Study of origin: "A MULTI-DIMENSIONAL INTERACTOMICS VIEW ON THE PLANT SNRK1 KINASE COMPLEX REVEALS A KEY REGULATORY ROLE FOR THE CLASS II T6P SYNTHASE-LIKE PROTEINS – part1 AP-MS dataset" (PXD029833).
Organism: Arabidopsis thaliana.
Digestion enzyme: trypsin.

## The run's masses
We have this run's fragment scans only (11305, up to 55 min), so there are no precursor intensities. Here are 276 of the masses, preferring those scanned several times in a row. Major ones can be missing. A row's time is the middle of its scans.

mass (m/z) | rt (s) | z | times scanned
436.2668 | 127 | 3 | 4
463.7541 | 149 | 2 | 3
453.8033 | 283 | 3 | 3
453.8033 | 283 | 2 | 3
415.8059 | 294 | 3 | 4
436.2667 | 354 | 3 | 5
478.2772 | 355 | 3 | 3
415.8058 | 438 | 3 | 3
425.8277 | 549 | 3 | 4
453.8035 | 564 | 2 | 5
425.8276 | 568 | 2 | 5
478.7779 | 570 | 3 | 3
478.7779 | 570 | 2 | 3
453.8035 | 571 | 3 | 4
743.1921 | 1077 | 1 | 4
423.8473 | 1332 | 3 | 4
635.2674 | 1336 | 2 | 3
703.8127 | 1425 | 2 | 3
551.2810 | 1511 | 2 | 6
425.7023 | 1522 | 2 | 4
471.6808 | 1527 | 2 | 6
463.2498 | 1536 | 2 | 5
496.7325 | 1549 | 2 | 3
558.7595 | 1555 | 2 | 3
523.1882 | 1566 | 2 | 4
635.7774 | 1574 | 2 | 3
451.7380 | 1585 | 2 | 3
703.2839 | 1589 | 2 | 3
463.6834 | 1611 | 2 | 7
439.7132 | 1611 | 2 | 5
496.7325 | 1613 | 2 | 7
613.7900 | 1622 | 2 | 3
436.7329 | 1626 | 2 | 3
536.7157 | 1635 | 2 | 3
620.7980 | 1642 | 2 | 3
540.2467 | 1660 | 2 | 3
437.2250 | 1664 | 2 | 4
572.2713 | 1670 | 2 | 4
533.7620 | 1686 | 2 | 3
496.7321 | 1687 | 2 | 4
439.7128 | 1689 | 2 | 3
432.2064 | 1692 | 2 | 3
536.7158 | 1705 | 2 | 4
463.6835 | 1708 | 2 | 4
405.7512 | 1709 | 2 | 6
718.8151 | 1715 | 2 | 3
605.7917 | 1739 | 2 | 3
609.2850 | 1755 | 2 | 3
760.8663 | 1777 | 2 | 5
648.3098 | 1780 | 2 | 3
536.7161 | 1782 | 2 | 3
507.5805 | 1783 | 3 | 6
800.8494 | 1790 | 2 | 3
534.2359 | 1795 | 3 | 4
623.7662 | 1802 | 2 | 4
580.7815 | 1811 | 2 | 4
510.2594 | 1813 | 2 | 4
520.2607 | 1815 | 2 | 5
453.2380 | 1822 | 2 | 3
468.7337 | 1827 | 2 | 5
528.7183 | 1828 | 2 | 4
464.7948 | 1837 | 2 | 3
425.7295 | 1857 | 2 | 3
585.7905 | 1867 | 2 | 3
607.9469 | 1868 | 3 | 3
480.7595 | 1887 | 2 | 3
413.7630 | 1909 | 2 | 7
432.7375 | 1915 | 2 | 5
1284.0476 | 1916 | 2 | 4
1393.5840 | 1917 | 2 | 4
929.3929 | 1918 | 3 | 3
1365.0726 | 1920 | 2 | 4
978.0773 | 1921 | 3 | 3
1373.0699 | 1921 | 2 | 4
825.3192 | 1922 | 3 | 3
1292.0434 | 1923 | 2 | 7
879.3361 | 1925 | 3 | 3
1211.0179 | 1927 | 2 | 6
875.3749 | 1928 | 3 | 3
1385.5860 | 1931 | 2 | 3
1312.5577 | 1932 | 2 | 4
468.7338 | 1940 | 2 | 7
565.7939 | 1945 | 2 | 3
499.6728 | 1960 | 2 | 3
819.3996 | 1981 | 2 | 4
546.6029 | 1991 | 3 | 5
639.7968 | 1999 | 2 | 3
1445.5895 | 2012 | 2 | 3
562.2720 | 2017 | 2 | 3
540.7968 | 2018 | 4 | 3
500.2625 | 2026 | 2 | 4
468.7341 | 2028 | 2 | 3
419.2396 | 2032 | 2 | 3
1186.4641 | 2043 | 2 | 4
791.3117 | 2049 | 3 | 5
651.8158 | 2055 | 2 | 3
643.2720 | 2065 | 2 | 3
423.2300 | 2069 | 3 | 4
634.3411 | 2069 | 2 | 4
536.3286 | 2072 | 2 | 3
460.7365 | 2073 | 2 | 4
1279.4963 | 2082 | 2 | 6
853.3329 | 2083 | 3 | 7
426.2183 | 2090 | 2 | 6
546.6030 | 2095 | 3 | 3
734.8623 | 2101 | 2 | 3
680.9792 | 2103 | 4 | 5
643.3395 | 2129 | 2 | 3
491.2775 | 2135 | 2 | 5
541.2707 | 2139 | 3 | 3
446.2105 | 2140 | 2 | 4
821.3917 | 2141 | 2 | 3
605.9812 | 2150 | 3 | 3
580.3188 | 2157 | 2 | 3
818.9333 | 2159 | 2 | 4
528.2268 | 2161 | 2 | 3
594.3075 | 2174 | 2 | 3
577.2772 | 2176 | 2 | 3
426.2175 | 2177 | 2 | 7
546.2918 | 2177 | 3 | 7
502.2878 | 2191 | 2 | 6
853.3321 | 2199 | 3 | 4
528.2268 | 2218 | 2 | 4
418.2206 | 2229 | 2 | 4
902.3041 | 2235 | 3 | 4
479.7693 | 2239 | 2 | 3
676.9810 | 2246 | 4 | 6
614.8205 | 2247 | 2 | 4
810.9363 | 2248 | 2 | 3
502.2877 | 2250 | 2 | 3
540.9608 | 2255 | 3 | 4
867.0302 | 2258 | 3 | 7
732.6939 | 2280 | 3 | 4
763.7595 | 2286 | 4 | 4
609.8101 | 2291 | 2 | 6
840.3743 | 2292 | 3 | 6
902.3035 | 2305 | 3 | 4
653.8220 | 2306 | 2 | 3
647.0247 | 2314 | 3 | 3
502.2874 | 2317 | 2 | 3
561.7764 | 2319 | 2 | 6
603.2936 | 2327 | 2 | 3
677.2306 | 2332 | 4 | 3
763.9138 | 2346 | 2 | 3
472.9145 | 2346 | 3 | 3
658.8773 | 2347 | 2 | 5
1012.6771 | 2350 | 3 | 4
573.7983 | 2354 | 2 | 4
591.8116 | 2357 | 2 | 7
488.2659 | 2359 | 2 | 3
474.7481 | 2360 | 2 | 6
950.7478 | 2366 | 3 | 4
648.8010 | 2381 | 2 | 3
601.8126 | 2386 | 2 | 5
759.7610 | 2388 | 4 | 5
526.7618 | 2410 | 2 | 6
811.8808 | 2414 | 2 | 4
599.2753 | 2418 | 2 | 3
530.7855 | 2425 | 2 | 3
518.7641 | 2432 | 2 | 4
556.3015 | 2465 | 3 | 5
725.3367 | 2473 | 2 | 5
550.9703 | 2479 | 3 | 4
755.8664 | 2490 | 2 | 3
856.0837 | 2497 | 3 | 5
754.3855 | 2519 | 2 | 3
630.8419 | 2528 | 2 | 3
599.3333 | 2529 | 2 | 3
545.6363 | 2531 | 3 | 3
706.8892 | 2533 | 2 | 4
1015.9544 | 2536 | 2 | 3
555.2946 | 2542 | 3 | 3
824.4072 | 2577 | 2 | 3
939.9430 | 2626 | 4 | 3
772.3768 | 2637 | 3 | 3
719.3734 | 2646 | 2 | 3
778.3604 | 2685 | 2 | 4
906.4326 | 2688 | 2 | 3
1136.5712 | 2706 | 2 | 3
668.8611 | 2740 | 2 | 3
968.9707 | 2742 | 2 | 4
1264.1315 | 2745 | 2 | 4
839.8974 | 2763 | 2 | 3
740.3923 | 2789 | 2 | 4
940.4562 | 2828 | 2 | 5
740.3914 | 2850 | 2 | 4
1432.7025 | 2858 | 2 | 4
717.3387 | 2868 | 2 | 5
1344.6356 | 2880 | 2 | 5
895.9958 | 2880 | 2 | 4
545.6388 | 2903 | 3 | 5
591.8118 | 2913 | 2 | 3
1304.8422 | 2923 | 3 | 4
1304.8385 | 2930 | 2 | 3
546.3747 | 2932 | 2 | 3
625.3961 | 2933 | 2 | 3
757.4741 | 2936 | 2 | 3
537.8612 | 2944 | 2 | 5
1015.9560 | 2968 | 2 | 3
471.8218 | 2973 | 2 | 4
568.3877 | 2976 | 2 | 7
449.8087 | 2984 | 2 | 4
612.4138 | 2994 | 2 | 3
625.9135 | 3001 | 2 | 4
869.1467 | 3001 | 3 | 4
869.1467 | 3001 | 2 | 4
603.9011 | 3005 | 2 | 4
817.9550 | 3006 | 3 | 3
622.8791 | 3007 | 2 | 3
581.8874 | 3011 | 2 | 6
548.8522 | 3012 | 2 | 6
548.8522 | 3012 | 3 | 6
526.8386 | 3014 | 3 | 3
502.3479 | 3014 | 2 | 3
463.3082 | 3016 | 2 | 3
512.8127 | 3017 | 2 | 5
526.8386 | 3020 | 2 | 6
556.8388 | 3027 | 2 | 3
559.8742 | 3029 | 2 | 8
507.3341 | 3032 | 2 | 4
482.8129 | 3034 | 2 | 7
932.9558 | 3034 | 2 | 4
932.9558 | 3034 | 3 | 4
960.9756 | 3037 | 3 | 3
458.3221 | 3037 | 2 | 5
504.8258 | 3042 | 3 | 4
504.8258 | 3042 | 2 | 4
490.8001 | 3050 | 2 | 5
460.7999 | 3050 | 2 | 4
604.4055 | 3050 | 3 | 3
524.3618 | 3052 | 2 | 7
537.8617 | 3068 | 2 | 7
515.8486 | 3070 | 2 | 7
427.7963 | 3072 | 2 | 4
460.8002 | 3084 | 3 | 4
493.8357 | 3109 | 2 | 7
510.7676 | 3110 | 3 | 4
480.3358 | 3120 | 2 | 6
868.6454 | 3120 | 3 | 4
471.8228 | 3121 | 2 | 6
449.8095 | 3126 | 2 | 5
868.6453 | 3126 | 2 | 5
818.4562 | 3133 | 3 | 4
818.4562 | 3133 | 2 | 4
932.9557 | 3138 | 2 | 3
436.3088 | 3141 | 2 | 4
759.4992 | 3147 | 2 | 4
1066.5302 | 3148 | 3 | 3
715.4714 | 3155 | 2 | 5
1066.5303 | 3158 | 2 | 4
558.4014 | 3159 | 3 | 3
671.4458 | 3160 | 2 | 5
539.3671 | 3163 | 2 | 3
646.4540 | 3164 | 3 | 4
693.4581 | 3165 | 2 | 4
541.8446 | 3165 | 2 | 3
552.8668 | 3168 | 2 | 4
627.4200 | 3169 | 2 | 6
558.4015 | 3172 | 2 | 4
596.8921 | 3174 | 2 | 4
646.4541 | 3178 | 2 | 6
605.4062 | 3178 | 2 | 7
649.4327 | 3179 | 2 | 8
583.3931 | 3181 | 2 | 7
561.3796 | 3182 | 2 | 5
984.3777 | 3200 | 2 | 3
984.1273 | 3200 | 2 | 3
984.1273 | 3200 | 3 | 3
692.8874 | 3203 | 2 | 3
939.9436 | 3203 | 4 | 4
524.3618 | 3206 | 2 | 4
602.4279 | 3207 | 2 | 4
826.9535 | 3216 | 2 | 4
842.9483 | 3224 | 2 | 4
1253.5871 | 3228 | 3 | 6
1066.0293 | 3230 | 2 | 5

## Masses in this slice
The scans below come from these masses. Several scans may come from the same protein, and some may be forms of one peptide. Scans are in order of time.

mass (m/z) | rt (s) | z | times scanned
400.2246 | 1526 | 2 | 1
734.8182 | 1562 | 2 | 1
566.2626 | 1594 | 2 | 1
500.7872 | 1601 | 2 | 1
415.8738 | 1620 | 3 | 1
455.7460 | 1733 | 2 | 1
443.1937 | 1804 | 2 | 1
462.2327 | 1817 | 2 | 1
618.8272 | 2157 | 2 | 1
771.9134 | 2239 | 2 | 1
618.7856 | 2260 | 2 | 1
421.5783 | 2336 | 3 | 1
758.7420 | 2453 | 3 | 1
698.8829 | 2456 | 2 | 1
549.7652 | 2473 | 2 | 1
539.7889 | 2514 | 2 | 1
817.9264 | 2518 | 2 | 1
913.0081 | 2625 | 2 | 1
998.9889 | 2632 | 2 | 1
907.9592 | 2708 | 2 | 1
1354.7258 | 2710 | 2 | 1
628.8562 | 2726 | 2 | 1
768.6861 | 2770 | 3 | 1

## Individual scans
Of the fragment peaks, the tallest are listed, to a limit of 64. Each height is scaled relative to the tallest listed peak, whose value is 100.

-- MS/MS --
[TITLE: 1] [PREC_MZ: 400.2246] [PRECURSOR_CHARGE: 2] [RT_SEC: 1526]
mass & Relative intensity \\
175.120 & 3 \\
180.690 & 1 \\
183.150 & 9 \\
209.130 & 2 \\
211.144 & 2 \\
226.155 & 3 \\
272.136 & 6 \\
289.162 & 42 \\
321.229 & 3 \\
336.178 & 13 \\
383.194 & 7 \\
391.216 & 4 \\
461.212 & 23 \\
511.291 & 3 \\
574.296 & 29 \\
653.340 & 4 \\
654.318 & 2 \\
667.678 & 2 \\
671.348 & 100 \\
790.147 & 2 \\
Best candidate: KPLGDNR [99%]
Protein: FCS-Like Zinc finger 1 (FLZ1, Q9FGQ9)
Fragment ions:
- y1, 175.120
- y2, 289.162
- y4, 461.212
- y5, 574.296
- y6, 671.348
- y6++, 336.178
- b2, 226.155
- b5, 511.291
- y2-NH3, 272.136
- y6-H2O, 653.340
- y6-NH3, 654.318
- b2-NH3, 209.130
- b3-H2O, 321.229
- p-H2O++, 391.216
- internal PL-CO, 183.150
- internal PL, 211.144
- internal PLGD, 383.194

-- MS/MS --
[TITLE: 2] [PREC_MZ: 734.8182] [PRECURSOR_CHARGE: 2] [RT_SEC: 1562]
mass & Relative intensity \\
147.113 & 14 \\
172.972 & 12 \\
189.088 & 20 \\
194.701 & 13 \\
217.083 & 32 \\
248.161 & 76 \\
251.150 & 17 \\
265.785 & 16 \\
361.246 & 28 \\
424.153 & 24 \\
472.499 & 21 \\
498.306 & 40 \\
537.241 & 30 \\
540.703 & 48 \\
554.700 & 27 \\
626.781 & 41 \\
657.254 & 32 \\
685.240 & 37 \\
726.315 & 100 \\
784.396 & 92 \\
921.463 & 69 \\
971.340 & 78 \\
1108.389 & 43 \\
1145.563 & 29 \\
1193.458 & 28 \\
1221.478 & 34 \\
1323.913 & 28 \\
Best candidate: SESDEHGNDHLTK [99%]
Protein: Midasin (MDN1, A0A1P8AUY4)
Fragment ions:
- y1, 147.113
- y2, 248.161
- y3, 361.246
- y4, 498.306
- y7, 784.396
- y8, 921.463
- y11++, 626.781
- b2, 217.083
- b6, 685.240
- b9, 971.340
- b10, 1108.389
- b10++, 554.700
- b11, 1221.478
- a2, 189.088
- p-NH3++, 726.315
- internal HL, 251.150

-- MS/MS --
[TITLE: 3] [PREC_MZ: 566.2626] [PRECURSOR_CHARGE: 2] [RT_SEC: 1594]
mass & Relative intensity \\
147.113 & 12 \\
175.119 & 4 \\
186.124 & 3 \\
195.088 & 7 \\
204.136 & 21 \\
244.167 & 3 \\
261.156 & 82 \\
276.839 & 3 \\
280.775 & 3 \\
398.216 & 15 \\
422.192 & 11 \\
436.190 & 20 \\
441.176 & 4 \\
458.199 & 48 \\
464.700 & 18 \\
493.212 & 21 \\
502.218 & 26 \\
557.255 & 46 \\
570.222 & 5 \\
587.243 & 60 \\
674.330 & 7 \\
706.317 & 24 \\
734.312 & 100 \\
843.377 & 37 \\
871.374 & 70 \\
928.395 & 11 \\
Best candidate: REGDEFHGGK [99%]
Protein: DEAD-box ATP-dependent RNA helicase 40 (RH40, Q9SQV1)
Fragment ions:
- y1, 147.113
- y2, 204.136
- y3, 261.156
- y4, 398.216
- y6, 674.330
- b4, 458.199
- b5, 587.243
- b6, 734.312
- b7, 871.374
- b7++, 436.190
- b8, 928.395
- b8++, 464.700
- b9++, 493.212
- y2-H2O, 186.124
- b4-NH3, 441.176
- b5-NH3, 570.222
- a6, 706.317
- a7, 843.377
- p-H2O++, 557.255
- internal HG, 195.088

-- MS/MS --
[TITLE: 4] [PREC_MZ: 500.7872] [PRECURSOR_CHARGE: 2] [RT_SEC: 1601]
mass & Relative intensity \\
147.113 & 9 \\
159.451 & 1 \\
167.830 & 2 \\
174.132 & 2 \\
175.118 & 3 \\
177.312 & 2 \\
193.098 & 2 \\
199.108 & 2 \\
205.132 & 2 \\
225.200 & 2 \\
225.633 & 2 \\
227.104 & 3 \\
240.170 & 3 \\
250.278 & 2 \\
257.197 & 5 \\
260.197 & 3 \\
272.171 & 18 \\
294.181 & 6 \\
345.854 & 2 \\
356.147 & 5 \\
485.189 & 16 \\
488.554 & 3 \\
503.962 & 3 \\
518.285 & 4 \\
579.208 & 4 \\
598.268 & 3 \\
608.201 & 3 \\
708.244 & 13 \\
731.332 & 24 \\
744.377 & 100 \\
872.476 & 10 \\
Best candidate: KKPEEELK [99%]
Protein: Midasin (MDN1, A0A1P8AUY4)
Fragment ions:
- y1, 147.113
- y2, 260.197
- y4, 518.285
- y6, 744.377
- y7, 872.476
- b2, 257.197
- b2-NH3, 240.170
- internal PE-CO, 199.108
- internal PE, 227.104
- internal PEE, 356.147
- internal PEEE, 485.189
- internal PEEEL, 598.268

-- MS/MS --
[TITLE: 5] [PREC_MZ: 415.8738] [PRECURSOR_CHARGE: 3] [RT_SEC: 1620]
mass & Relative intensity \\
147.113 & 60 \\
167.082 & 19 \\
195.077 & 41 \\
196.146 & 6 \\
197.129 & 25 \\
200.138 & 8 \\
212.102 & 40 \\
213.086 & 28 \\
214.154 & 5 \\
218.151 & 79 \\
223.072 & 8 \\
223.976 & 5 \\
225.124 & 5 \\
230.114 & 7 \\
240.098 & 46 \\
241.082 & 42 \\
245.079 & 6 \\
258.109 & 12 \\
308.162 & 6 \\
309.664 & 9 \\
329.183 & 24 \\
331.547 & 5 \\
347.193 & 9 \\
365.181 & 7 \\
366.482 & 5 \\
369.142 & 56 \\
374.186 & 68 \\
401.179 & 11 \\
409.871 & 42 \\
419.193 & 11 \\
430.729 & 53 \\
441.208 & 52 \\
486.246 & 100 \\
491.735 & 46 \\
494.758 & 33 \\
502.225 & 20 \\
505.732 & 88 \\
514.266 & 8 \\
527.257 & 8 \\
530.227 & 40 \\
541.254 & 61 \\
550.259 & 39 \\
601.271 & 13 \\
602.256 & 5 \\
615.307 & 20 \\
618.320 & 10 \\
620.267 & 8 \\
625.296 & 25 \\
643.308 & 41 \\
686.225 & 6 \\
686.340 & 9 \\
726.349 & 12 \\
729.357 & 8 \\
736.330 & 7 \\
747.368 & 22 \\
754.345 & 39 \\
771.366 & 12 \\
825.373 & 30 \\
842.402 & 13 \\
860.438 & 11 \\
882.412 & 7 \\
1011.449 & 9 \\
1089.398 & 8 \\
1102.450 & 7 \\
Best candidate: QEQIERDEAK [99%]
Protein: FCS-Like Zinc finger 1 (FLZ1, Q9FGQ9)
Fragment ions:
- y1, 147.113
- y2, 218.151
- y3, 347.193
- y5, 618.320
- y5++, 309.664
- y6, 747.368
- y6++, 374.186
- y7++, 430.729
- y8++, 494.758
- b2, 258.109
- b9++, 550.259
- y2-H2O, 200.138
- y3-H2O, 329.183
- y6-H2O, 729.357
- y6-H2O++, 365.181
- y8-NH3++, 486.246
- b2-H2O, 240.098
- b2-NH3, 241.082
- b3-NH3, 369.142
- b7-H2O++, 441.208
- b8-NH3, 1011.449
- b8-H2O++, 505.732
- b9-H2O++, 541.254
- a2, 230.114
- p-H2O+++, 409.871
- internal DE, 245.079
- internal ERD, 401.179
- internal IERD, 514.266

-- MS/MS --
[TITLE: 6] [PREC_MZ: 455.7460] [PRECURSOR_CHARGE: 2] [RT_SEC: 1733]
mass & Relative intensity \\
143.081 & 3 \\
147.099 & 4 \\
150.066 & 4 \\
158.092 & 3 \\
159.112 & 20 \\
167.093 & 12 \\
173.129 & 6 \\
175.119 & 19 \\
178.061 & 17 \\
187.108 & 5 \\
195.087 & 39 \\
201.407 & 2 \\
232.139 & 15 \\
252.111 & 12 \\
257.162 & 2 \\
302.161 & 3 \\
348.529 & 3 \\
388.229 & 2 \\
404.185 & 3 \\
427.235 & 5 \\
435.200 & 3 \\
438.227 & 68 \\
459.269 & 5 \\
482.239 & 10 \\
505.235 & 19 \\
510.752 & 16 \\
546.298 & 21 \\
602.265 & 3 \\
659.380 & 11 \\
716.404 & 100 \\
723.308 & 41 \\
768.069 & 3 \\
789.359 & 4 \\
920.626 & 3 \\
Best candidate: GHGLSANVR [99%]
Protein: Pentatricopeptide repeat-containing protein At3g02490, mitochondrial (C24_LOCUS22266, A0A5S9Y4W8)
Fragment ions:
- y1, 175.119
- y3, 388.229
- y4, 459.269
- y5, 546.298
- y6, 659.380
- y7, 716.404
- y8++, 427.235
- b2, 195.087
- b3, 252.111
- y1-NH3, 158.092
- y2-NH3, 257.162
- a2, 167.093

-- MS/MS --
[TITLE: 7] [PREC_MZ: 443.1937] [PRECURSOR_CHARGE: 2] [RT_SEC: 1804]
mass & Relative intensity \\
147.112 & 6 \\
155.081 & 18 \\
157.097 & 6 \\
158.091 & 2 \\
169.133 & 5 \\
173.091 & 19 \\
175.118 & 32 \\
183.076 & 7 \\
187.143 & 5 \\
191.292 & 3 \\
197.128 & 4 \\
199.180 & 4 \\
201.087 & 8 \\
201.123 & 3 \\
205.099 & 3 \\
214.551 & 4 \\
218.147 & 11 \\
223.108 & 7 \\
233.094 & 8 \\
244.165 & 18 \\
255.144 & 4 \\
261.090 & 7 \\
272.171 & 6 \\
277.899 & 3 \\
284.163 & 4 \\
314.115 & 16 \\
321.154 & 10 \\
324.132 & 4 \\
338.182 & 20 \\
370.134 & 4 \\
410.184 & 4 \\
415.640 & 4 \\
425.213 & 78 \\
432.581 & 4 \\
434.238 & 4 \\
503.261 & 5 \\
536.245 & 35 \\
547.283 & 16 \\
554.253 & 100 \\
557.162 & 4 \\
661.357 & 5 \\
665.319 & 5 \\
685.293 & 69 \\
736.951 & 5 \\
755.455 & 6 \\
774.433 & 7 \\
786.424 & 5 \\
Best candidate: EAMESYR [99%]
Protein: Pentatricopeptide repeat-containing protein At1g10270 (GRP23, Q9SY69)
Fragment ions:
- y1, 175.118
- y2, 338.182
- y3, 425.213
- y4, 554.253
- y5, 685.293
- b2, 201.087
- y1-NH3, 158.091
- y2-NH3, 321.154
- y4-H2O, 536.245
- b2-H2O, 183.076
- b3-H2O, 314.115
- a2, 173.091
- internal ME-CO, 233.094
- internal ME, 261.090

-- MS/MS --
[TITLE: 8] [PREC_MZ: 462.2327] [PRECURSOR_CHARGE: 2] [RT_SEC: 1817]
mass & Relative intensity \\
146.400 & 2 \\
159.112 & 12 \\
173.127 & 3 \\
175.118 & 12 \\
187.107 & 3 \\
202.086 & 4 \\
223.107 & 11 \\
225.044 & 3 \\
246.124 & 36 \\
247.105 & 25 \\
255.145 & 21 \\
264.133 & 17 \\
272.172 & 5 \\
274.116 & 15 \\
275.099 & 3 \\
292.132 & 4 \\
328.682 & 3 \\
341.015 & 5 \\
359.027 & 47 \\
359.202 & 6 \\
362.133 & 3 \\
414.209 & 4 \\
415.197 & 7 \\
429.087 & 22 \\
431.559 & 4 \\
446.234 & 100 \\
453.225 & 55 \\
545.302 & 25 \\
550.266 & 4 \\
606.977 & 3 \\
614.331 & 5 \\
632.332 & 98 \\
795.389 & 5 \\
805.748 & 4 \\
Best candidate: QYSVSSPR [99%]
Protein: FCS-Like Zinc finger 1 (FLZ1, Q9FGQ9) (or a close relative)
Fragment ions:
- y1, 175.118
- y2, 272.172
- y3, 359.202
- y4, 446.234
- y5, 545.302
- y6, 632.332
- y7, 795.389
- b2, 292.132
- y2-NH3, 255.145
- y6-H2O, 614.331
- b2-H2O, 274.116
- b2-NH3, 275.099
- b3-NH3, 362.133
- a2, 264.133
- p-H2O++, 453.225
- internal SV-CO, 159.112
- internal SV, 187.107

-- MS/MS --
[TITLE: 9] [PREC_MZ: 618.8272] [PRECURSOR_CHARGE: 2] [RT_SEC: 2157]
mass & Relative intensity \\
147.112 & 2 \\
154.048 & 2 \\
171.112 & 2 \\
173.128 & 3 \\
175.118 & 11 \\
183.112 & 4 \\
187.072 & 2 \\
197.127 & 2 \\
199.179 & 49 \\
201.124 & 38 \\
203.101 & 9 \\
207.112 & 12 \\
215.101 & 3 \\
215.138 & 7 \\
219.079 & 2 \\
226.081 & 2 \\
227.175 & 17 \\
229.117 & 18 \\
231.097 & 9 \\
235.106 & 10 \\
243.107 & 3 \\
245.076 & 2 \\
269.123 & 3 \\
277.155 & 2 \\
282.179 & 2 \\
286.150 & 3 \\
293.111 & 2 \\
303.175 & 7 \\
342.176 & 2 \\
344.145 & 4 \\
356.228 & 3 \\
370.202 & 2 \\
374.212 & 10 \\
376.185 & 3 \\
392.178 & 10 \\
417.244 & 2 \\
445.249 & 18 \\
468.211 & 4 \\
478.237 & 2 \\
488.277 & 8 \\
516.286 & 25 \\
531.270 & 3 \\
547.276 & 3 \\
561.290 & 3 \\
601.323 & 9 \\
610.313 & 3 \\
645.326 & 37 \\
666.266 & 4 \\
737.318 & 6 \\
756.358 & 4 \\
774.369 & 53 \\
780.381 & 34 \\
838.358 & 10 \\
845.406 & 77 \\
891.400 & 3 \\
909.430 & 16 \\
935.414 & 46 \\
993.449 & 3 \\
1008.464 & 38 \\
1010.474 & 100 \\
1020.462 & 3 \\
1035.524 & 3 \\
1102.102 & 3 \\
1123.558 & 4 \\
Best candidate: LITEYENQVK [99%]
Protein: Midasin (MDN1, A0A1P8AUY4)
Fragment ions:
- y1, 147.112
- y4, 488.277
- y6, 780.381
- y7, 909.430
- y8, 1010.474
- y9, 1123.558
- b2, 227.175
- y3-H2O, 356.228
- y8-NH3, 993.449
- b7-H2O, 845.406
- a2, 199.179
- p-NH3++, 610.313
- internal NQV, 342.176
Likely also present: DLYAEEAAAQR (2+), giving y1 175.118, b2 229.117, y2 303.175, y3 374.212, b3 392.178, y4 445.249, y5 516.286, y6 645.326, y7 774.369, y9 1008.464

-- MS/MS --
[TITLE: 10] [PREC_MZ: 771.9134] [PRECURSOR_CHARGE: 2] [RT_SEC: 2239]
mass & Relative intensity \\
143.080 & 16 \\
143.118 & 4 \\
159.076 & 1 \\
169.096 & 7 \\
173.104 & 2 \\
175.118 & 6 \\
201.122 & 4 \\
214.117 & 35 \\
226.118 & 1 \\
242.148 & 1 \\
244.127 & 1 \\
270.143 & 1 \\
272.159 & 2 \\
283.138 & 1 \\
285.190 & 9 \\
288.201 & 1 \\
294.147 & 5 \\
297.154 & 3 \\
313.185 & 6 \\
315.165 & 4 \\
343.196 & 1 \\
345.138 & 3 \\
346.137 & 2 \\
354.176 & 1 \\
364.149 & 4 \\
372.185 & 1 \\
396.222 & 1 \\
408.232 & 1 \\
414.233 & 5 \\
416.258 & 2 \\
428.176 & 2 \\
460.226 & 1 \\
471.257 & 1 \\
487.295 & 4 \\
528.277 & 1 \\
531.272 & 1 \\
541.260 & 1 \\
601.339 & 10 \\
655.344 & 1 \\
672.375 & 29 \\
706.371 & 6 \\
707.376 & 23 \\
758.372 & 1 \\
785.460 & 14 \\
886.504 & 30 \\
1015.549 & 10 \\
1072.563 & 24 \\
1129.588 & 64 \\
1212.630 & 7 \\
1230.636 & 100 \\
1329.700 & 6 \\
Best candidate: AAAVTGGETIANAQLR [99%]
Protein: Uncharacterized protein (AN1_LOCUS17275, A0A654FLZ1)
Fragment ions:
- y1, 175.118
- y2, 288.201
- y3, 416.258
- y4, 487.295
- y5, 601.339
- y6, 672.375
- y7, 785.460
- y8, 886.504
- y9, 1015.549
- y10, 1072.563
- y11, 1129.588
- y12, 1230.636
- y13, 1329.700
- b2, 143.080
- b3, 214.117
- b4, 313.185
- b5, 414.233
- b6, 471.257
- b7, 528.277
- y6-NH3, 655.344
- y12-H2O, 1212.630
- b5-H2O, 396.222
- a4, 285.190
- internal TG, 159.076
- internal VT, 201.122
- internal QL, 242.148
- internal AVT, 272.159
- internal VTGG, 315.165
- internal AAVT, 343.196
- internal TGGE, 345.138

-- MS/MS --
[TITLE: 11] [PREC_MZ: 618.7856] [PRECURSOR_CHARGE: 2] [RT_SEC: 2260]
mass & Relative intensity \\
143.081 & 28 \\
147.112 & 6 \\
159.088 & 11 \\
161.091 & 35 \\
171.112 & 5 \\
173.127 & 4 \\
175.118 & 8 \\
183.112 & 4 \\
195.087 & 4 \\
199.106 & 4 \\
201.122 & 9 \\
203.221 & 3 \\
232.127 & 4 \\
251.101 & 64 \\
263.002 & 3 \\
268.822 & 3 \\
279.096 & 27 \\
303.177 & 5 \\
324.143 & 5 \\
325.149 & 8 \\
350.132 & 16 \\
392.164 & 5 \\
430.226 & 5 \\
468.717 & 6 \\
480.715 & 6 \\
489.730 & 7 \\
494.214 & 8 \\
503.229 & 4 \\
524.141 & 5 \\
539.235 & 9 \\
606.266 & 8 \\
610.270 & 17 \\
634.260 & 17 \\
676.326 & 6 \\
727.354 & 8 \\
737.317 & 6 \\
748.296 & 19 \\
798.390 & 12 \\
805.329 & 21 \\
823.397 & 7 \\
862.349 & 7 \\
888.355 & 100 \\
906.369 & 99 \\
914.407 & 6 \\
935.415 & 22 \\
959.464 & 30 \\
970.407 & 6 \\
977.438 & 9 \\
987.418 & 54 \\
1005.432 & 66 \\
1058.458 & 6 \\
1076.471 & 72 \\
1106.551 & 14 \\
Best candidate: DYAFHNGTVAAA [99%]
Protein: FCS-Like Zinc finger 1 (FLZ1, Q9FGQ9)
Fragment ions:
- y2, 161.091
- y3, 232.127
- b2, 279.096
- b3, 350.132
- b5, 634.260
- b6, 748.296
- b7, 805.329
- b8, 906.369
- b9, 1005.432
- b9++, 503.229
- b10, 1076.471
- y2-H2O, 143.081
- b8-H2O, 888.355
- b9-H2O, 987.418
- b9-H2O++, 494.214
- b10-H2O, 1058.458
- a2, 251.101
- a5, 606.266
- a9, 977.438
- p-NH3++, 610.270
- internal VA, 171.112
- internal TV-CO, 173.127
- internal TV-H2O, 183.112
- internal TV, 201.122

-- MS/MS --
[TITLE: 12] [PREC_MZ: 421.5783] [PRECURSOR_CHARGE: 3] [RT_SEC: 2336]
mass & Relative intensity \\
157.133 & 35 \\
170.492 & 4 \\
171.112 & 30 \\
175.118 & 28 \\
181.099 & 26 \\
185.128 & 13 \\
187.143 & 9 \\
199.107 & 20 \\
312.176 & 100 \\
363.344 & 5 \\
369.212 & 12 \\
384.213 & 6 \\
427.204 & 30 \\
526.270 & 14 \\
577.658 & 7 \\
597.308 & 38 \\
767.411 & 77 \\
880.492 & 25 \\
Best candidate: LAPTIGIAVDHR [99%]
Protein: Large ribosomal subunit protein eL13z (RPL13B, P41127)
Fragment ions:
- y1, 175.118
- y2, 312.176
- y3, 427.204
- y4, 526.270
- y5, 597.308
- y7, 767.411
- y7++, 384.213
- y8, 880.492
- b2, 185.128
- a2, 157.133
- internal IG, 171.112
- internal PT, 199.107
- internal PTIG, 369.212

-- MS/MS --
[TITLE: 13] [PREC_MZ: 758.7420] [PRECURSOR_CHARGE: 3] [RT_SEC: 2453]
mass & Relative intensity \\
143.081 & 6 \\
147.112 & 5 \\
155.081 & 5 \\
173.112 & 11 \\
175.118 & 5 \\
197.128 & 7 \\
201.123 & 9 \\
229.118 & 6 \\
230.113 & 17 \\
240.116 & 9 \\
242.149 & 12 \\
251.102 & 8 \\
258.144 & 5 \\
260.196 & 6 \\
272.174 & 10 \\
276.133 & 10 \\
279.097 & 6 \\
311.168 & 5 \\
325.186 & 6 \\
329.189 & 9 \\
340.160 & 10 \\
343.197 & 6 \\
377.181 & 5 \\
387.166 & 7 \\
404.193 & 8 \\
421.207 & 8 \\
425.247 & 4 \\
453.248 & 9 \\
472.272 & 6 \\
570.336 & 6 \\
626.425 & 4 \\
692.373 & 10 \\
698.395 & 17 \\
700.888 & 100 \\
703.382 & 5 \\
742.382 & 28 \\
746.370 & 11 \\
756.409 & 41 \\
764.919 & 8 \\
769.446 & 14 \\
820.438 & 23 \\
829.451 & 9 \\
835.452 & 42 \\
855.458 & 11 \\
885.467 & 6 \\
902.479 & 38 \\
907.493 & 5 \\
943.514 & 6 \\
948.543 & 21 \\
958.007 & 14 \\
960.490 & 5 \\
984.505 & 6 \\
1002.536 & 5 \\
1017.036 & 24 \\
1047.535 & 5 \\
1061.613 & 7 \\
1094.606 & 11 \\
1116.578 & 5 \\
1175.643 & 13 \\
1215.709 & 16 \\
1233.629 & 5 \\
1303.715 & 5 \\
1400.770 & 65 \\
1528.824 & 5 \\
Best candidate: AAVTQFQQPGANLIHQQLGPR [99%]
Protein: DEAD-box ATP-dependent RNA helicase 40 (RH40, Q9SQV1)
Fragment ions:
- y1, 175.118
- y2, 272.174
- y3, 329.189
- y5, 570.336
- y6, 698.395
- y7, 835.452
- y8, 948.543
- y9, 1061.613
- y10, 1175.643
- y12, 1303.715
- y13, 1400.770
- y13++, 700.888
- y14, 1528.824
- y14++, 764.919
- y16++, 902.479
- y18++, 1017.036
- b2, 143.081
- b3, 242.149
- b4, 343.197
- b7, 746.370
- y4-NH3, 425.247
- y13-NH3++, 692.373
- y14-NH3++, 756.409
- y15-NH3++, 820.438
- y17-NH3++, 958.007
- b4-H2O, 325.186
- b5-H2O, 453.248
- internal PG, 155.081
- internal VT, 201.123
- internal TQ, 230.113
- internal QF, 276.133
- internal PGAN, 340.160
- internal TQF, 377.181
- internal QFQ, 404.193

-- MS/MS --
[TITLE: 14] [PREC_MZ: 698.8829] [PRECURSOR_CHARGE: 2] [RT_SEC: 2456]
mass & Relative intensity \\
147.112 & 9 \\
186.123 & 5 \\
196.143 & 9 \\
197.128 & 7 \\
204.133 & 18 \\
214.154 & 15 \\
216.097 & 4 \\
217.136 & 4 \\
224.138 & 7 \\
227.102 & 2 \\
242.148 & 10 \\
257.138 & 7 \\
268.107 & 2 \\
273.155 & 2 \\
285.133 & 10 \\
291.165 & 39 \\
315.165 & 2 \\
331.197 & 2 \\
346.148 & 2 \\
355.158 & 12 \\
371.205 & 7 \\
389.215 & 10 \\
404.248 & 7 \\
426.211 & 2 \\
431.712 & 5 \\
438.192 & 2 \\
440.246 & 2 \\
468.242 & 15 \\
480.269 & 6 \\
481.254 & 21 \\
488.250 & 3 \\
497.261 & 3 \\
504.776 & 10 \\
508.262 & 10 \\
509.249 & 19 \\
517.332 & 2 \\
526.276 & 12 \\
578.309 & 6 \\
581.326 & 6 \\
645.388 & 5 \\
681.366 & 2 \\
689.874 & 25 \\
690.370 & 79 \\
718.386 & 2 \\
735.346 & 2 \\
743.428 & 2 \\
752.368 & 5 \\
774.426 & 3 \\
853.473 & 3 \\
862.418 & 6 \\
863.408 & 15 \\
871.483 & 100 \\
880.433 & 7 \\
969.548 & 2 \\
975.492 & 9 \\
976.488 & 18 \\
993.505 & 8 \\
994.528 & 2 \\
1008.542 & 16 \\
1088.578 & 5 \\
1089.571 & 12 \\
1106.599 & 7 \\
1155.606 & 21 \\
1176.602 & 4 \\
Best candidate: QLFHPEQLISGK [99%]
Protein: Tubulin alpha-2 chain (TUBA2, B9DGT7) (or a close relative)
Fragment ions:
- y1, 147.112
- y2, 204.133
- y3, 291.165
- y4, 404.248
- y5, 517.332
- y6, 645.388
- y7, 774.426
- y8, 871.483
- y9, 1008.542
- y9++, 504.776
- y10, 1155.606
- y10++, 578.309
- b2, 242.148
- b3, 389.215
- b4, 526.276
- b6, 752.368
- b7, 880.433
- b8, 993.505
- b8++, 497.261
- b9, 1106.599
- y2-H2O, 186.123
- y3-H2O, 273.155
- y8-H2O, 853.473
- b2-H2O, 224.138
- b3-H2O, 371.205
- b4-H2O, 508.262
- b4-NH3, 509.249
- b6-NH3, 735.346
- b7-H2O, 862.418
- b7-NH3, 863.408
- b7-H2O++, 431.712
- b8-H2O, 975.492
- b8-NH3, 976.488
- b8-H2O++, 488.250
- b9-H2O, 1088.578
- b9-NH3, 1089.571
- b10-NH3, 1176.602
- a2, 214.154
- p-H2O++, 689.874
- p-NH3++, 690.370
- internal PE, 227.102
- internal FH-CO, 257.138
- internal FH, 285.133
- internal PEQ, 355.158
- internal PEQL, 468.242
- internal PEQLI, 581.326

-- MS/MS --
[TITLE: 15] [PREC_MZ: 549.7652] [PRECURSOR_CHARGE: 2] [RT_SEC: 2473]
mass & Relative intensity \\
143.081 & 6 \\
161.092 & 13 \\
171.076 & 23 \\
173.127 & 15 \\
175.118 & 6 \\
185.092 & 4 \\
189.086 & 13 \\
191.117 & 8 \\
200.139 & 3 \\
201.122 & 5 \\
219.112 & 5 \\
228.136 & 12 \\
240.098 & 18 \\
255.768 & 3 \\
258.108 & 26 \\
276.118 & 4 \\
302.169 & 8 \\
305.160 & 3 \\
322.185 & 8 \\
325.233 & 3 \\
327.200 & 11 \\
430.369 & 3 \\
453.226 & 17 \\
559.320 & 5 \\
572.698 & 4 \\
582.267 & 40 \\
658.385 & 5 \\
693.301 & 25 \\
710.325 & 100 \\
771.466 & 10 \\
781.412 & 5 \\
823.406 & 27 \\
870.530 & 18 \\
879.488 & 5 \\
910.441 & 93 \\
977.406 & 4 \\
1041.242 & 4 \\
Best candidate: STSIQEMFR [99%]
Protein: Tubulin beta-4 chain (TUBB4, P24636) (or a close relative)
Fragment ions:
- y1, 175.118
- y2, 322.185
- y3, 453.226
- y4, 582.267
- y5, 710.325
- y6, 823.406
- y7, 910.441
- b2, 189.086
- b3, 276.118
- y2-NH3, 305.160
- y5-NH3, 693.301
- b2-H2O, 171.076
- b3-H2O, 258.108
- a2, 161.092
- internal SI-CO, 173.127
- internal SI, 201.122
- internal TSI, 302.169

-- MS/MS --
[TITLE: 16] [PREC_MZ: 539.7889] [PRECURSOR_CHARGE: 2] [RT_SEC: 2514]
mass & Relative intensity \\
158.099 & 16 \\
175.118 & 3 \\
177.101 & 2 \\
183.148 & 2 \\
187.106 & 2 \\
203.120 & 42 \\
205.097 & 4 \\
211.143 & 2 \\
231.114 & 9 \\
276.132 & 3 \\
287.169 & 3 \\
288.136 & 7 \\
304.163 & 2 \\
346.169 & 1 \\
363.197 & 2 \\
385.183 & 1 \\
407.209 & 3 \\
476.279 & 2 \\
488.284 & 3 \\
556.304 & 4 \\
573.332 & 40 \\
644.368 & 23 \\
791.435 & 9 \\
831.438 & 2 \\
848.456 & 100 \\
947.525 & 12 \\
Best candidate: MVGFAPLTSR [99%]
Protein: Tubulin beta-4 chain (TUBB4, P24636) (or a close relative)
Fragment ions:
- y1, 175.118
- y3, 363.197
- y4, 476.279
- y5, 573.332
- y5++, 287.169
- y6, 644.368
- y7, 791.435
- y8, 848.456
- y9, 947.525
- b2, 231.114
- b3, 288.136
- y3-NH3, 346.169
- y5-NH3, 556.304
- y8-NH3, 831.438
- a2, 203.120
- internal GF-CO, 177.101
- internal PL-CO, 183.148
- internal GF, 205.097
- internal PL, 211.143
- internal GFA, 276.132
- internal VGF, 304.163

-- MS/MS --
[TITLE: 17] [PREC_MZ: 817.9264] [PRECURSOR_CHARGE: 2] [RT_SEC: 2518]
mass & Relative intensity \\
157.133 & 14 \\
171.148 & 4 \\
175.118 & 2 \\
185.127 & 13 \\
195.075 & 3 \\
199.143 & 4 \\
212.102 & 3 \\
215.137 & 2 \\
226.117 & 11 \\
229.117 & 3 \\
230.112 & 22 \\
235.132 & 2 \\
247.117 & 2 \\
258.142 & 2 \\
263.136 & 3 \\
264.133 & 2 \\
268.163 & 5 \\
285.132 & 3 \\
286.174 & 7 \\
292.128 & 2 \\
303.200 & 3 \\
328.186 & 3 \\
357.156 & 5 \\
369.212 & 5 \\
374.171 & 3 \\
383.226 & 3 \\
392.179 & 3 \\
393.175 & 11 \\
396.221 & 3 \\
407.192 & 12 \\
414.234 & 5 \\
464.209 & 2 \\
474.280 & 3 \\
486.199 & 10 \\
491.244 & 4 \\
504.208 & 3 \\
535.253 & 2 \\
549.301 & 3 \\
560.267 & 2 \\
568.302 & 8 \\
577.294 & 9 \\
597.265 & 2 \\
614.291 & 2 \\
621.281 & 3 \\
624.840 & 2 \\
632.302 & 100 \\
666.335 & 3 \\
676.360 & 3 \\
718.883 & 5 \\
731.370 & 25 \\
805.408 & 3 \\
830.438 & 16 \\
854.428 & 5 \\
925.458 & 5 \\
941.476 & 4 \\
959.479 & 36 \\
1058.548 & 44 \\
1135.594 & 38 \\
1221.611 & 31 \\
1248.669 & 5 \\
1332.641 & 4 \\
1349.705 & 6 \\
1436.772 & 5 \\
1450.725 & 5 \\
Best candidate: AITQYVEVVPQMEK [99%]
Protein: DEAD-box ATP-dependent RNA helicase 40 (RH40, Q9SQV1)
Fragment ions:
- y3, 407.192
- y4, 535.253
- y5, 632.302
- y6, 731.370
- y7, 830.438
- y8, 959.479
- y9, 1058.548
- y10, 1221.611
- y12, 1450.725
- b2, 185.127
- b3, 286.174
- b4, 414.234
- b5, 577.294
- b6, 676.360
- b7, 805.408
- y2-H2O, 258.142
- y5-H2O, 614.291
- y8-H2O, 941.476
- y11-NH3, 1332.641
- y11-H2O++, 666.335
- b3-H2O, 268.163
- b4-H2O, 396.221
- b5-NH3, 560.267
- a2, 157.133
- a5, 549.301
- internal VV-CO, 171.148
- internal VV, 199.143
- internal TQ-H2O, 212.102
- internal IT, 215.137
- internal PQ, 226.117
- internal VE, 229.117
- internal TQ, 230.112
- internal YV, 263.136
- internal QY-CO, 264.133
- internal QY, 292.128
- internal VEV, 328.186
- internal PQM, 357.156
- internal YVE-H2O, 374.171
- internal YVE, 392.179
- internal TQY, 393.175
- internal PQME, 486.199
- internal YVEV, 491.244

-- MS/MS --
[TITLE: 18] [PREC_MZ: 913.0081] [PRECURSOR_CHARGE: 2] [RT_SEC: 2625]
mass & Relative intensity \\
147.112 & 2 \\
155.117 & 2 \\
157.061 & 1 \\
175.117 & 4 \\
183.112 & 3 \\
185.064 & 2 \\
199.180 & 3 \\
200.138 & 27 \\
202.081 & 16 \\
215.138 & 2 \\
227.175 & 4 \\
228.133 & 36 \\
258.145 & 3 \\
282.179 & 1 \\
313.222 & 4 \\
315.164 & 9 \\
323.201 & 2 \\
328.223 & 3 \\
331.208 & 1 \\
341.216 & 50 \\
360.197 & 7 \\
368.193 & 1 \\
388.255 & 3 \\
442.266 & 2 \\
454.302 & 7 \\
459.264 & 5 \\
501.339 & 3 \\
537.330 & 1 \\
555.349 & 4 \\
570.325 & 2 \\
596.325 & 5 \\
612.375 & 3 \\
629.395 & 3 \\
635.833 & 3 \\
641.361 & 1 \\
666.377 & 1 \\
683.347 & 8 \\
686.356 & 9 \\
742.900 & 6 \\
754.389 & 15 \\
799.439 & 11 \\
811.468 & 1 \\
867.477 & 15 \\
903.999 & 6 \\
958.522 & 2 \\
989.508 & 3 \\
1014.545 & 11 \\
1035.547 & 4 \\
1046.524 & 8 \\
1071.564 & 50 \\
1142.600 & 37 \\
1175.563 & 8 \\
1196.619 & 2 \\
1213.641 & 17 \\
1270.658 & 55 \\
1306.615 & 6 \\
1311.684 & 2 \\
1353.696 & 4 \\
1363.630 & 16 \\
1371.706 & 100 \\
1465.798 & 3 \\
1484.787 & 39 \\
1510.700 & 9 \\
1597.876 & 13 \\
Best candidate: NILITGAAGFIASHVANR [99%]
Protein: Trifunctional UDP-glucose 4,6-dehydratase/UDP-4-keto-6-deoxy-D-glucose 3,5-epimerase/UDP-4-keto-L-rhamnose-reductase RHM1 (RHM1, Q9SYM5) (or a close relative)
Fragment ions:
- y1, 175.117
- y3, 360.197
- y4, 459.264
- y5, 596.325
- y6, 683.347
- y7, 754.389
- y8, 867.477
- y9, 1014.545
- y10, 1071.564
- y11, 1142.600
- y12, 1213.641
- y13, 1270.658
- y13++, 635.833
- y14, 1371.706
- y14++, 686.356
- y15, 1484.787
- y15++, 742.900
- y16, 1597.876
- y16++, 799.439
- b2, 228.133
- b3, 341.216
- b4, 454.302
- b5, 555.349
- b6, 612.375
- b9, 811.468
- b10, 958.522
- b15, 1465.798
- y12-NH3, 1196.619
- y14-H2O, 1353.696
- b3-H2O, 323.201
- b5-H2O, 537.330
- b7-NH3, 666.377
- a2, 200.138
- a3, 313.222
- p-H2O++, 903.999
- internal IL-CO, 199.180
- internal IT, 215.138
- internal IL, 227.175
- internal LIT, 328.223

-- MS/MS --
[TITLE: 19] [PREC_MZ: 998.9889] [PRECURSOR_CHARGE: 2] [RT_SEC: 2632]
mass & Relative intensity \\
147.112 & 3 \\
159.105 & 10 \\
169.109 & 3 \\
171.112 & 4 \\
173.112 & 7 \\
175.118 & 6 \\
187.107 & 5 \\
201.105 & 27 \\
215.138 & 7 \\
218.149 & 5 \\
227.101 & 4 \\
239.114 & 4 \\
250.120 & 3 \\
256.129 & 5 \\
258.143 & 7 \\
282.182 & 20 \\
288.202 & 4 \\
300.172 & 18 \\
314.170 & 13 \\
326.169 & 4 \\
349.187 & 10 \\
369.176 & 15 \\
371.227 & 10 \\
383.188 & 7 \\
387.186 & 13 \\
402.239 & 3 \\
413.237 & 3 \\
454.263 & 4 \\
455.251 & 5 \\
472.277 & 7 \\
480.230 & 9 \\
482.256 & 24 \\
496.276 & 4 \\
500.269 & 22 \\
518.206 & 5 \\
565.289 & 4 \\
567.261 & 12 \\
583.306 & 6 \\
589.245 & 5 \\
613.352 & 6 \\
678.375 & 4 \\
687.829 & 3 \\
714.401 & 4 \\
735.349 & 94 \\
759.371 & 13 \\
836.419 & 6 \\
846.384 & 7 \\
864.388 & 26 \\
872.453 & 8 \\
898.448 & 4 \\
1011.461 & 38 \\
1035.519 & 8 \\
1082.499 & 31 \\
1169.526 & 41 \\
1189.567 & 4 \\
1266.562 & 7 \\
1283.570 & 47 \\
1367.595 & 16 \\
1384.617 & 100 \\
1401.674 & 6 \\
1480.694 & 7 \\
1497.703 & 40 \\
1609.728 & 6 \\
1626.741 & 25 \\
Best candidate: LSVAEITNSAFEPASMMAK [99%]
Protein: Tubulin alpha-2 chain (TUBA2, B9DGT7) (or a close relative)
Fragment ions:
- y1, 147.112
- y2, 218.149
- y3, 349.187
- y4, 480.230
- y5, 567.261
- y7, 735.349
- y8, 864.388
- y9, 1011.461
- y10, 1082.499
- y11, 1169.526
- y12, 1283.570
- y13, 1384.617
- y14, 1497.703
- y15, 1626.741
- b4, 371.227
- b5, 500.269
- b6, 613.352
- b7, 714.401
- y8-H2O, 846.384
- y13-NH3, 1367.595
- y15-NH3, 1609.728
- b3-H2O, 282.182
- b5-H2O, 482.256
- b9-NH3, 898.448
- a5, 472.277
- internal VA, 171.112
- internal SV, 187.107
- internal IT, 215.138
- internal EP, 227.101
- internal PAS, 256.129
- internal SVA, 258.143
- internal AEI, 314.170
- internal SVAE, 387.186
- internal VAEI, 413.237
- internal PASMM, 518.206
- internal PASMMA, 589.245

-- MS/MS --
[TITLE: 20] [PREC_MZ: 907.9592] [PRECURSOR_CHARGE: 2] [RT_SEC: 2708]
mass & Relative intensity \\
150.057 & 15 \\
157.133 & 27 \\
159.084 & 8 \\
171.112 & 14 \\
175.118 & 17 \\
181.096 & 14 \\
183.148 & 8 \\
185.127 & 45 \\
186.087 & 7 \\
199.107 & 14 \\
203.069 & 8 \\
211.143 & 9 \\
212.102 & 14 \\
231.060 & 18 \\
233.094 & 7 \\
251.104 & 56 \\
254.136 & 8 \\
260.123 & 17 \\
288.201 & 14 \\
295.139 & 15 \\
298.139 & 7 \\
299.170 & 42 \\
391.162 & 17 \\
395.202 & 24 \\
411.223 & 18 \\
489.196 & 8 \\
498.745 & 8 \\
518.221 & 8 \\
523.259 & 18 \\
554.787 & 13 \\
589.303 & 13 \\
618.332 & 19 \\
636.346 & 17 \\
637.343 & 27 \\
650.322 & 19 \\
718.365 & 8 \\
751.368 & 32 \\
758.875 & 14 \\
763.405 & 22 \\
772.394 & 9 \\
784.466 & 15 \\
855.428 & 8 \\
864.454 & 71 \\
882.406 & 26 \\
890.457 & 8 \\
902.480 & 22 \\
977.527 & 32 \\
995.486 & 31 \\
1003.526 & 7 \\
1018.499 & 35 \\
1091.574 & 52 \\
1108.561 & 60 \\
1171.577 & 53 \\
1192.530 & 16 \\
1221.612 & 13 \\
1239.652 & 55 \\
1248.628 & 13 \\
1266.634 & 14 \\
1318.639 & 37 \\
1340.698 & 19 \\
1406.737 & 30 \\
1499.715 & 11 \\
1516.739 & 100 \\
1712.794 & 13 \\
Best candidate: LANPTFGDLNHLISATM [99%]
Protein: Tubulin beta-4 chain (TUBB4, P24636) (or a close relative)
Fragment ions:
- y1, 150.057
- y2, 251.104
- y7, 772.394
- y11, 1171.577
- y12, 1318.639
- y14, 1516.739
- y14++, 758.875
- b2, 185.127
- b3, 299.170
- b13, 1406.737
- y2-H2O, 233.094
- y4-H2O, 391.162
- y14-NH3, 1499.715
- a2, 157.133
- internal SAT, 260.123
- internal PTFGD, 518.221

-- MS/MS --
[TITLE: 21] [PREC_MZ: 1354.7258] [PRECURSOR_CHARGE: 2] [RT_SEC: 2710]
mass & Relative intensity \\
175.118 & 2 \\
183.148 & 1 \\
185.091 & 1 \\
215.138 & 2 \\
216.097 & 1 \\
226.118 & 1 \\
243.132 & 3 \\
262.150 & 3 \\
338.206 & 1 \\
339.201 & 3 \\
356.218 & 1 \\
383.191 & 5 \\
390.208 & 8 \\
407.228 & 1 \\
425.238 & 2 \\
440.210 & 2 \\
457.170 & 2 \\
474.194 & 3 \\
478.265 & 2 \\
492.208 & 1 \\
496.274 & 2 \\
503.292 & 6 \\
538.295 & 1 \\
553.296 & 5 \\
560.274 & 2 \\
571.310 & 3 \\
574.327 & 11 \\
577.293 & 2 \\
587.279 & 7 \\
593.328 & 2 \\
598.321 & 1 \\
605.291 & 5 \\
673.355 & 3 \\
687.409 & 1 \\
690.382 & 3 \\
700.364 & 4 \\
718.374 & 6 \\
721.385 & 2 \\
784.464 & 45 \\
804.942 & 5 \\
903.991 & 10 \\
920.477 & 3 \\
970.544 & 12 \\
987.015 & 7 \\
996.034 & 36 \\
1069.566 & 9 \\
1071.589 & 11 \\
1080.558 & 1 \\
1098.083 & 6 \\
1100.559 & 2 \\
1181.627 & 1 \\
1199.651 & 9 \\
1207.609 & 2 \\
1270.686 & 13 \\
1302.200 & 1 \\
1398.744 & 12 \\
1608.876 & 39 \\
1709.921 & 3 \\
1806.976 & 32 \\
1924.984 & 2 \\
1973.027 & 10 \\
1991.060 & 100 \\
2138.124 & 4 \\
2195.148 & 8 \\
Best candidate: ELLSAGFPSPTPIQAQTWPIALQSR [99%]
Protein: DEAD-box ATP-dependent RNA helicase 40 (RH40, Q9SQV1)
Fragment ions:
- y1, 175.118
- y2, 262.150
- y3, 390.208
- y4, 503.292
- y5, 574.327
- y6, 687.409
- y7, 784.464
- y8, 970.544
- y9, 1071.589
- y10, 1199.651
- y11, 1270.686
- y12, 1398.744
- y14, 1608.876
- y14++, 804.942
- y15, 1709.921
- y16, 1806.976
- y16++, 903.991
- y18, 1991.060
- y18++, 996.034
- y19, 2138.124
- y19++, 1069.566
- y20, 2195.148
- y20++, 1098.083
- b2, 243.132
- b3, 356.218
- b6, 571.310
- b7, 718.374
- b11, 1100.559
- b18, 1924.984
- y10-H2O, 1181.627
- b3-H2O, 338.206
- b4-H2O, 425.238
- b5-H2O, 496.274
- b6-H2O, 553.296
- b7-H2O, 700.364
- a2, 215.138
- a7, 690.382
- internal PS, 185.091
- internal QS, 216.097
- internal PIQ, 339.201
- internal PSPT, 383.191
- internal PIQAQ, 538.295
- internal PSPTPI, 593.328

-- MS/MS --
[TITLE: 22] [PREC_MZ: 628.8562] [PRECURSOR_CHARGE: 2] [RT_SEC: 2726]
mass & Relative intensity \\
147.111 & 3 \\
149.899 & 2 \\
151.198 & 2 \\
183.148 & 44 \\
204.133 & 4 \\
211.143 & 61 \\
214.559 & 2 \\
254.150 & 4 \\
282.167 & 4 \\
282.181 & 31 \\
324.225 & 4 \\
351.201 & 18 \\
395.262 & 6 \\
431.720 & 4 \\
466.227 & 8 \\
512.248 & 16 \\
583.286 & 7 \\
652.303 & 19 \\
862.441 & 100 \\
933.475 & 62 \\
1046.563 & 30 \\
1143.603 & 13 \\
Best candidate: IPIAPINFSER [98%]
Protein: Uncharacterized protein At2g04370 (Q9SJD2)
Fragment ions:
- y5, 652.303
- y7, 862.441
- y7++, 431.720
- y8, 933.475
- y9, 1046.563
- y10, 1143.603
- b2, 211.143
- b3, 324.225
- b4, 395.262
- a2, 183.148
- internal PIA, 282.181

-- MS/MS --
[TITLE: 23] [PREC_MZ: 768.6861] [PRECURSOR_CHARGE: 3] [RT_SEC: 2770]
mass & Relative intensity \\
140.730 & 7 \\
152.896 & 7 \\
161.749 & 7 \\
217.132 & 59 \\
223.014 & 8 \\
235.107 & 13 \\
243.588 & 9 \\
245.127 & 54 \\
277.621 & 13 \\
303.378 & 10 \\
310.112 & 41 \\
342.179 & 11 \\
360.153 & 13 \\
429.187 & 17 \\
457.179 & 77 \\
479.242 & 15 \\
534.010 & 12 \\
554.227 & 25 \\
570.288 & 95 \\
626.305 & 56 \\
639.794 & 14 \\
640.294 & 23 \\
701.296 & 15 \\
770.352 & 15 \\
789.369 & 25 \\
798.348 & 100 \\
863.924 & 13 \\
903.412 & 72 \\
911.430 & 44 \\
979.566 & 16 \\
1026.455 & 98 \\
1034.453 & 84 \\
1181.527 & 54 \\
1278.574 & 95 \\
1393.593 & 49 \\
Best candidate: DHGFPPFIDPFMNYFSSTGK [99%]
Protein: Pentatricopeptide repeat-containing protein At3g02490, mitochondrial (C24_LOCUS22266, A0A5S9Y4W8)
Fragment ions:
- y5, 479.242
- y6, 626.305
- y7, 789.369
- y8, 903.412
- y9, 1034.453
- y10, 1181.527
- y11, 1278.574
- y11++, 639.794
- y12, 1393.593
- b3, 310.112
- b4, 457.179
- b5, 554.227
- b5++, 277.621
- b7, 798.348
- b8, 911.430
- b9, 1026.455
- a4, 429.187
- a7, 770.352
- internal FP-CO, 217.132
- internal FS, 235.107
- internal FP, 245.127
- internal FPP, 342.179
- internal DPF, 360.153
- internal PPFID, 570.288

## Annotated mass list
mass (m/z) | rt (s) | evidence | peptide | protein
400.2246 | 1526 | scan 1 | KPLGDNR | FLZ1
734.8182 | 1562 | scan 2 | SESDEHGNDHLTK | MDN1
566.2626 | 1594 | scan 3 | REGDEFHGGK | RH40
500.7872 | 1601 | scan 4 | KKPEEELK | MDN1
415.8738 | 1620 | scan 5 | QEQIERDEAK | FLZ1
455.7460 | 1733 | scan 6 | GHGLSANVR | Pentatricopeptide repeat-containing protein At3g02490, mitochondrial (A0A5S9Y4W8)
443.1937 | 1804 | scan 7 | EAMESYR | GRP23
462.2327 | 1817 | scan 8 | QYSVSSPR | FLZ1 (or a close relative)
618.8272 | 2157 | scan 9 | LITEYENQVK | MDN1
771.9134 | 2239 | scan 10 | AAAVTGGETIANAQLR | Uncharacterized protein (A0A654FLZ1)
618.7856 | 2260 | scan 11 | DYAFHNGTVAAA | FLZ1
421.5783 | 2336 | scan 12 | LAPTIGIAVDHR | RPL13B
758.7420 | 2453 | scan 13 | AAVTQFQQPGANLIHQQLGPR | RH40
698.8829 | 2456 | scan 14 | QLFHPEQLISGK | TUBA2 (or a close relative)
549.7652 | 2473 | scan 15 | STSIQEMFR | TUBB4 (or a close relative)
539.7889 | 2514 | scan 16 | MVGFAPLTSR | TUBB4 (or a close relative)
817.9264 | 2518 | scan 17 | AITQYVEVVPQMEK | RH40
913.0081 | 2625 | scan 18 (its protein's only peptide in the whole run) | NILITGAAGFIASHVANR | RHM1 (or a close relative) (rests on one peptide)
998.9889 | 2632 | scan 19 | LSVAEITNSAFEPASMMAK | TUBA2 (or a close relative)
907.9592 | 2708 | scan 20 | LANPTFGDLNHLISATM | TUBB4 (or a close relative)
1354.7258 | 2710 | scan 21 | ELLSAGFPSPTPIQAQTWPIALQSR | RH40
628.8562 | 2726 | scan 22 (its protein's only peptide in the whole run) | IPIAPINFSER | Uncharacterized protein At2g04370 (Q9SJD2) (rests on one peptide)
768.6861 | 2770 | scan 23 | DHGFPPFIDPFMNYFSSTGK | Pentatricopeptide repeat-containing protein At3g02490, mitochondrial (A0A5S9Y4W8)

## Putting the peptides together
- Scans 1, 5, 8 and 11: 4 peptides of FCS-Like Zinc finger 1 (FLZ1, Q9FGQ9). These scans cover residues 71-78, 106-112, 130-139 and 166-177 of its 177 residues. 1 of the peptides could also come from a close relative.
- Scans 2, 4 and 9: 3 peptides of Midasin (MDN1, A0A1P8AUY4). These scans cover residues 795-802, 1417-1426 and 2839-2851 of its 5400 residues.
- Scans 3, 13, 17 and 21: 4 peptides of DEAD-box ATP-dependent RNA helicase 40 (RH40, Q9SQV1). These scans cover residues 224-233, 281-301, 449-473 and 653-666 of its 1088 residues.
- Scans 6 and 23: 2 peptides of Pentatricopeptide repeat-containing protein At3g02490, mitochondrial (C24_LOCUS22266, A0A5S9Y4W8). These scans cover residues 180-188 and 571-590 of its 667 residues.
- Scans 14 and 19: 2 peptides of Tubulin alpha-2 chain (TUBA2, B9DGT7). These scans cover residues 85-96 and 286-304 of its 450 residues. Each could also come from a close relative.
- Scans 15, 16 and 20: 3 peptides of Tubulin beta-4 chain (TUBB4, P24636). These scans cover residues 217-233, 267-276 and 371-379 of its 444 residues. Each could also come from a close relative.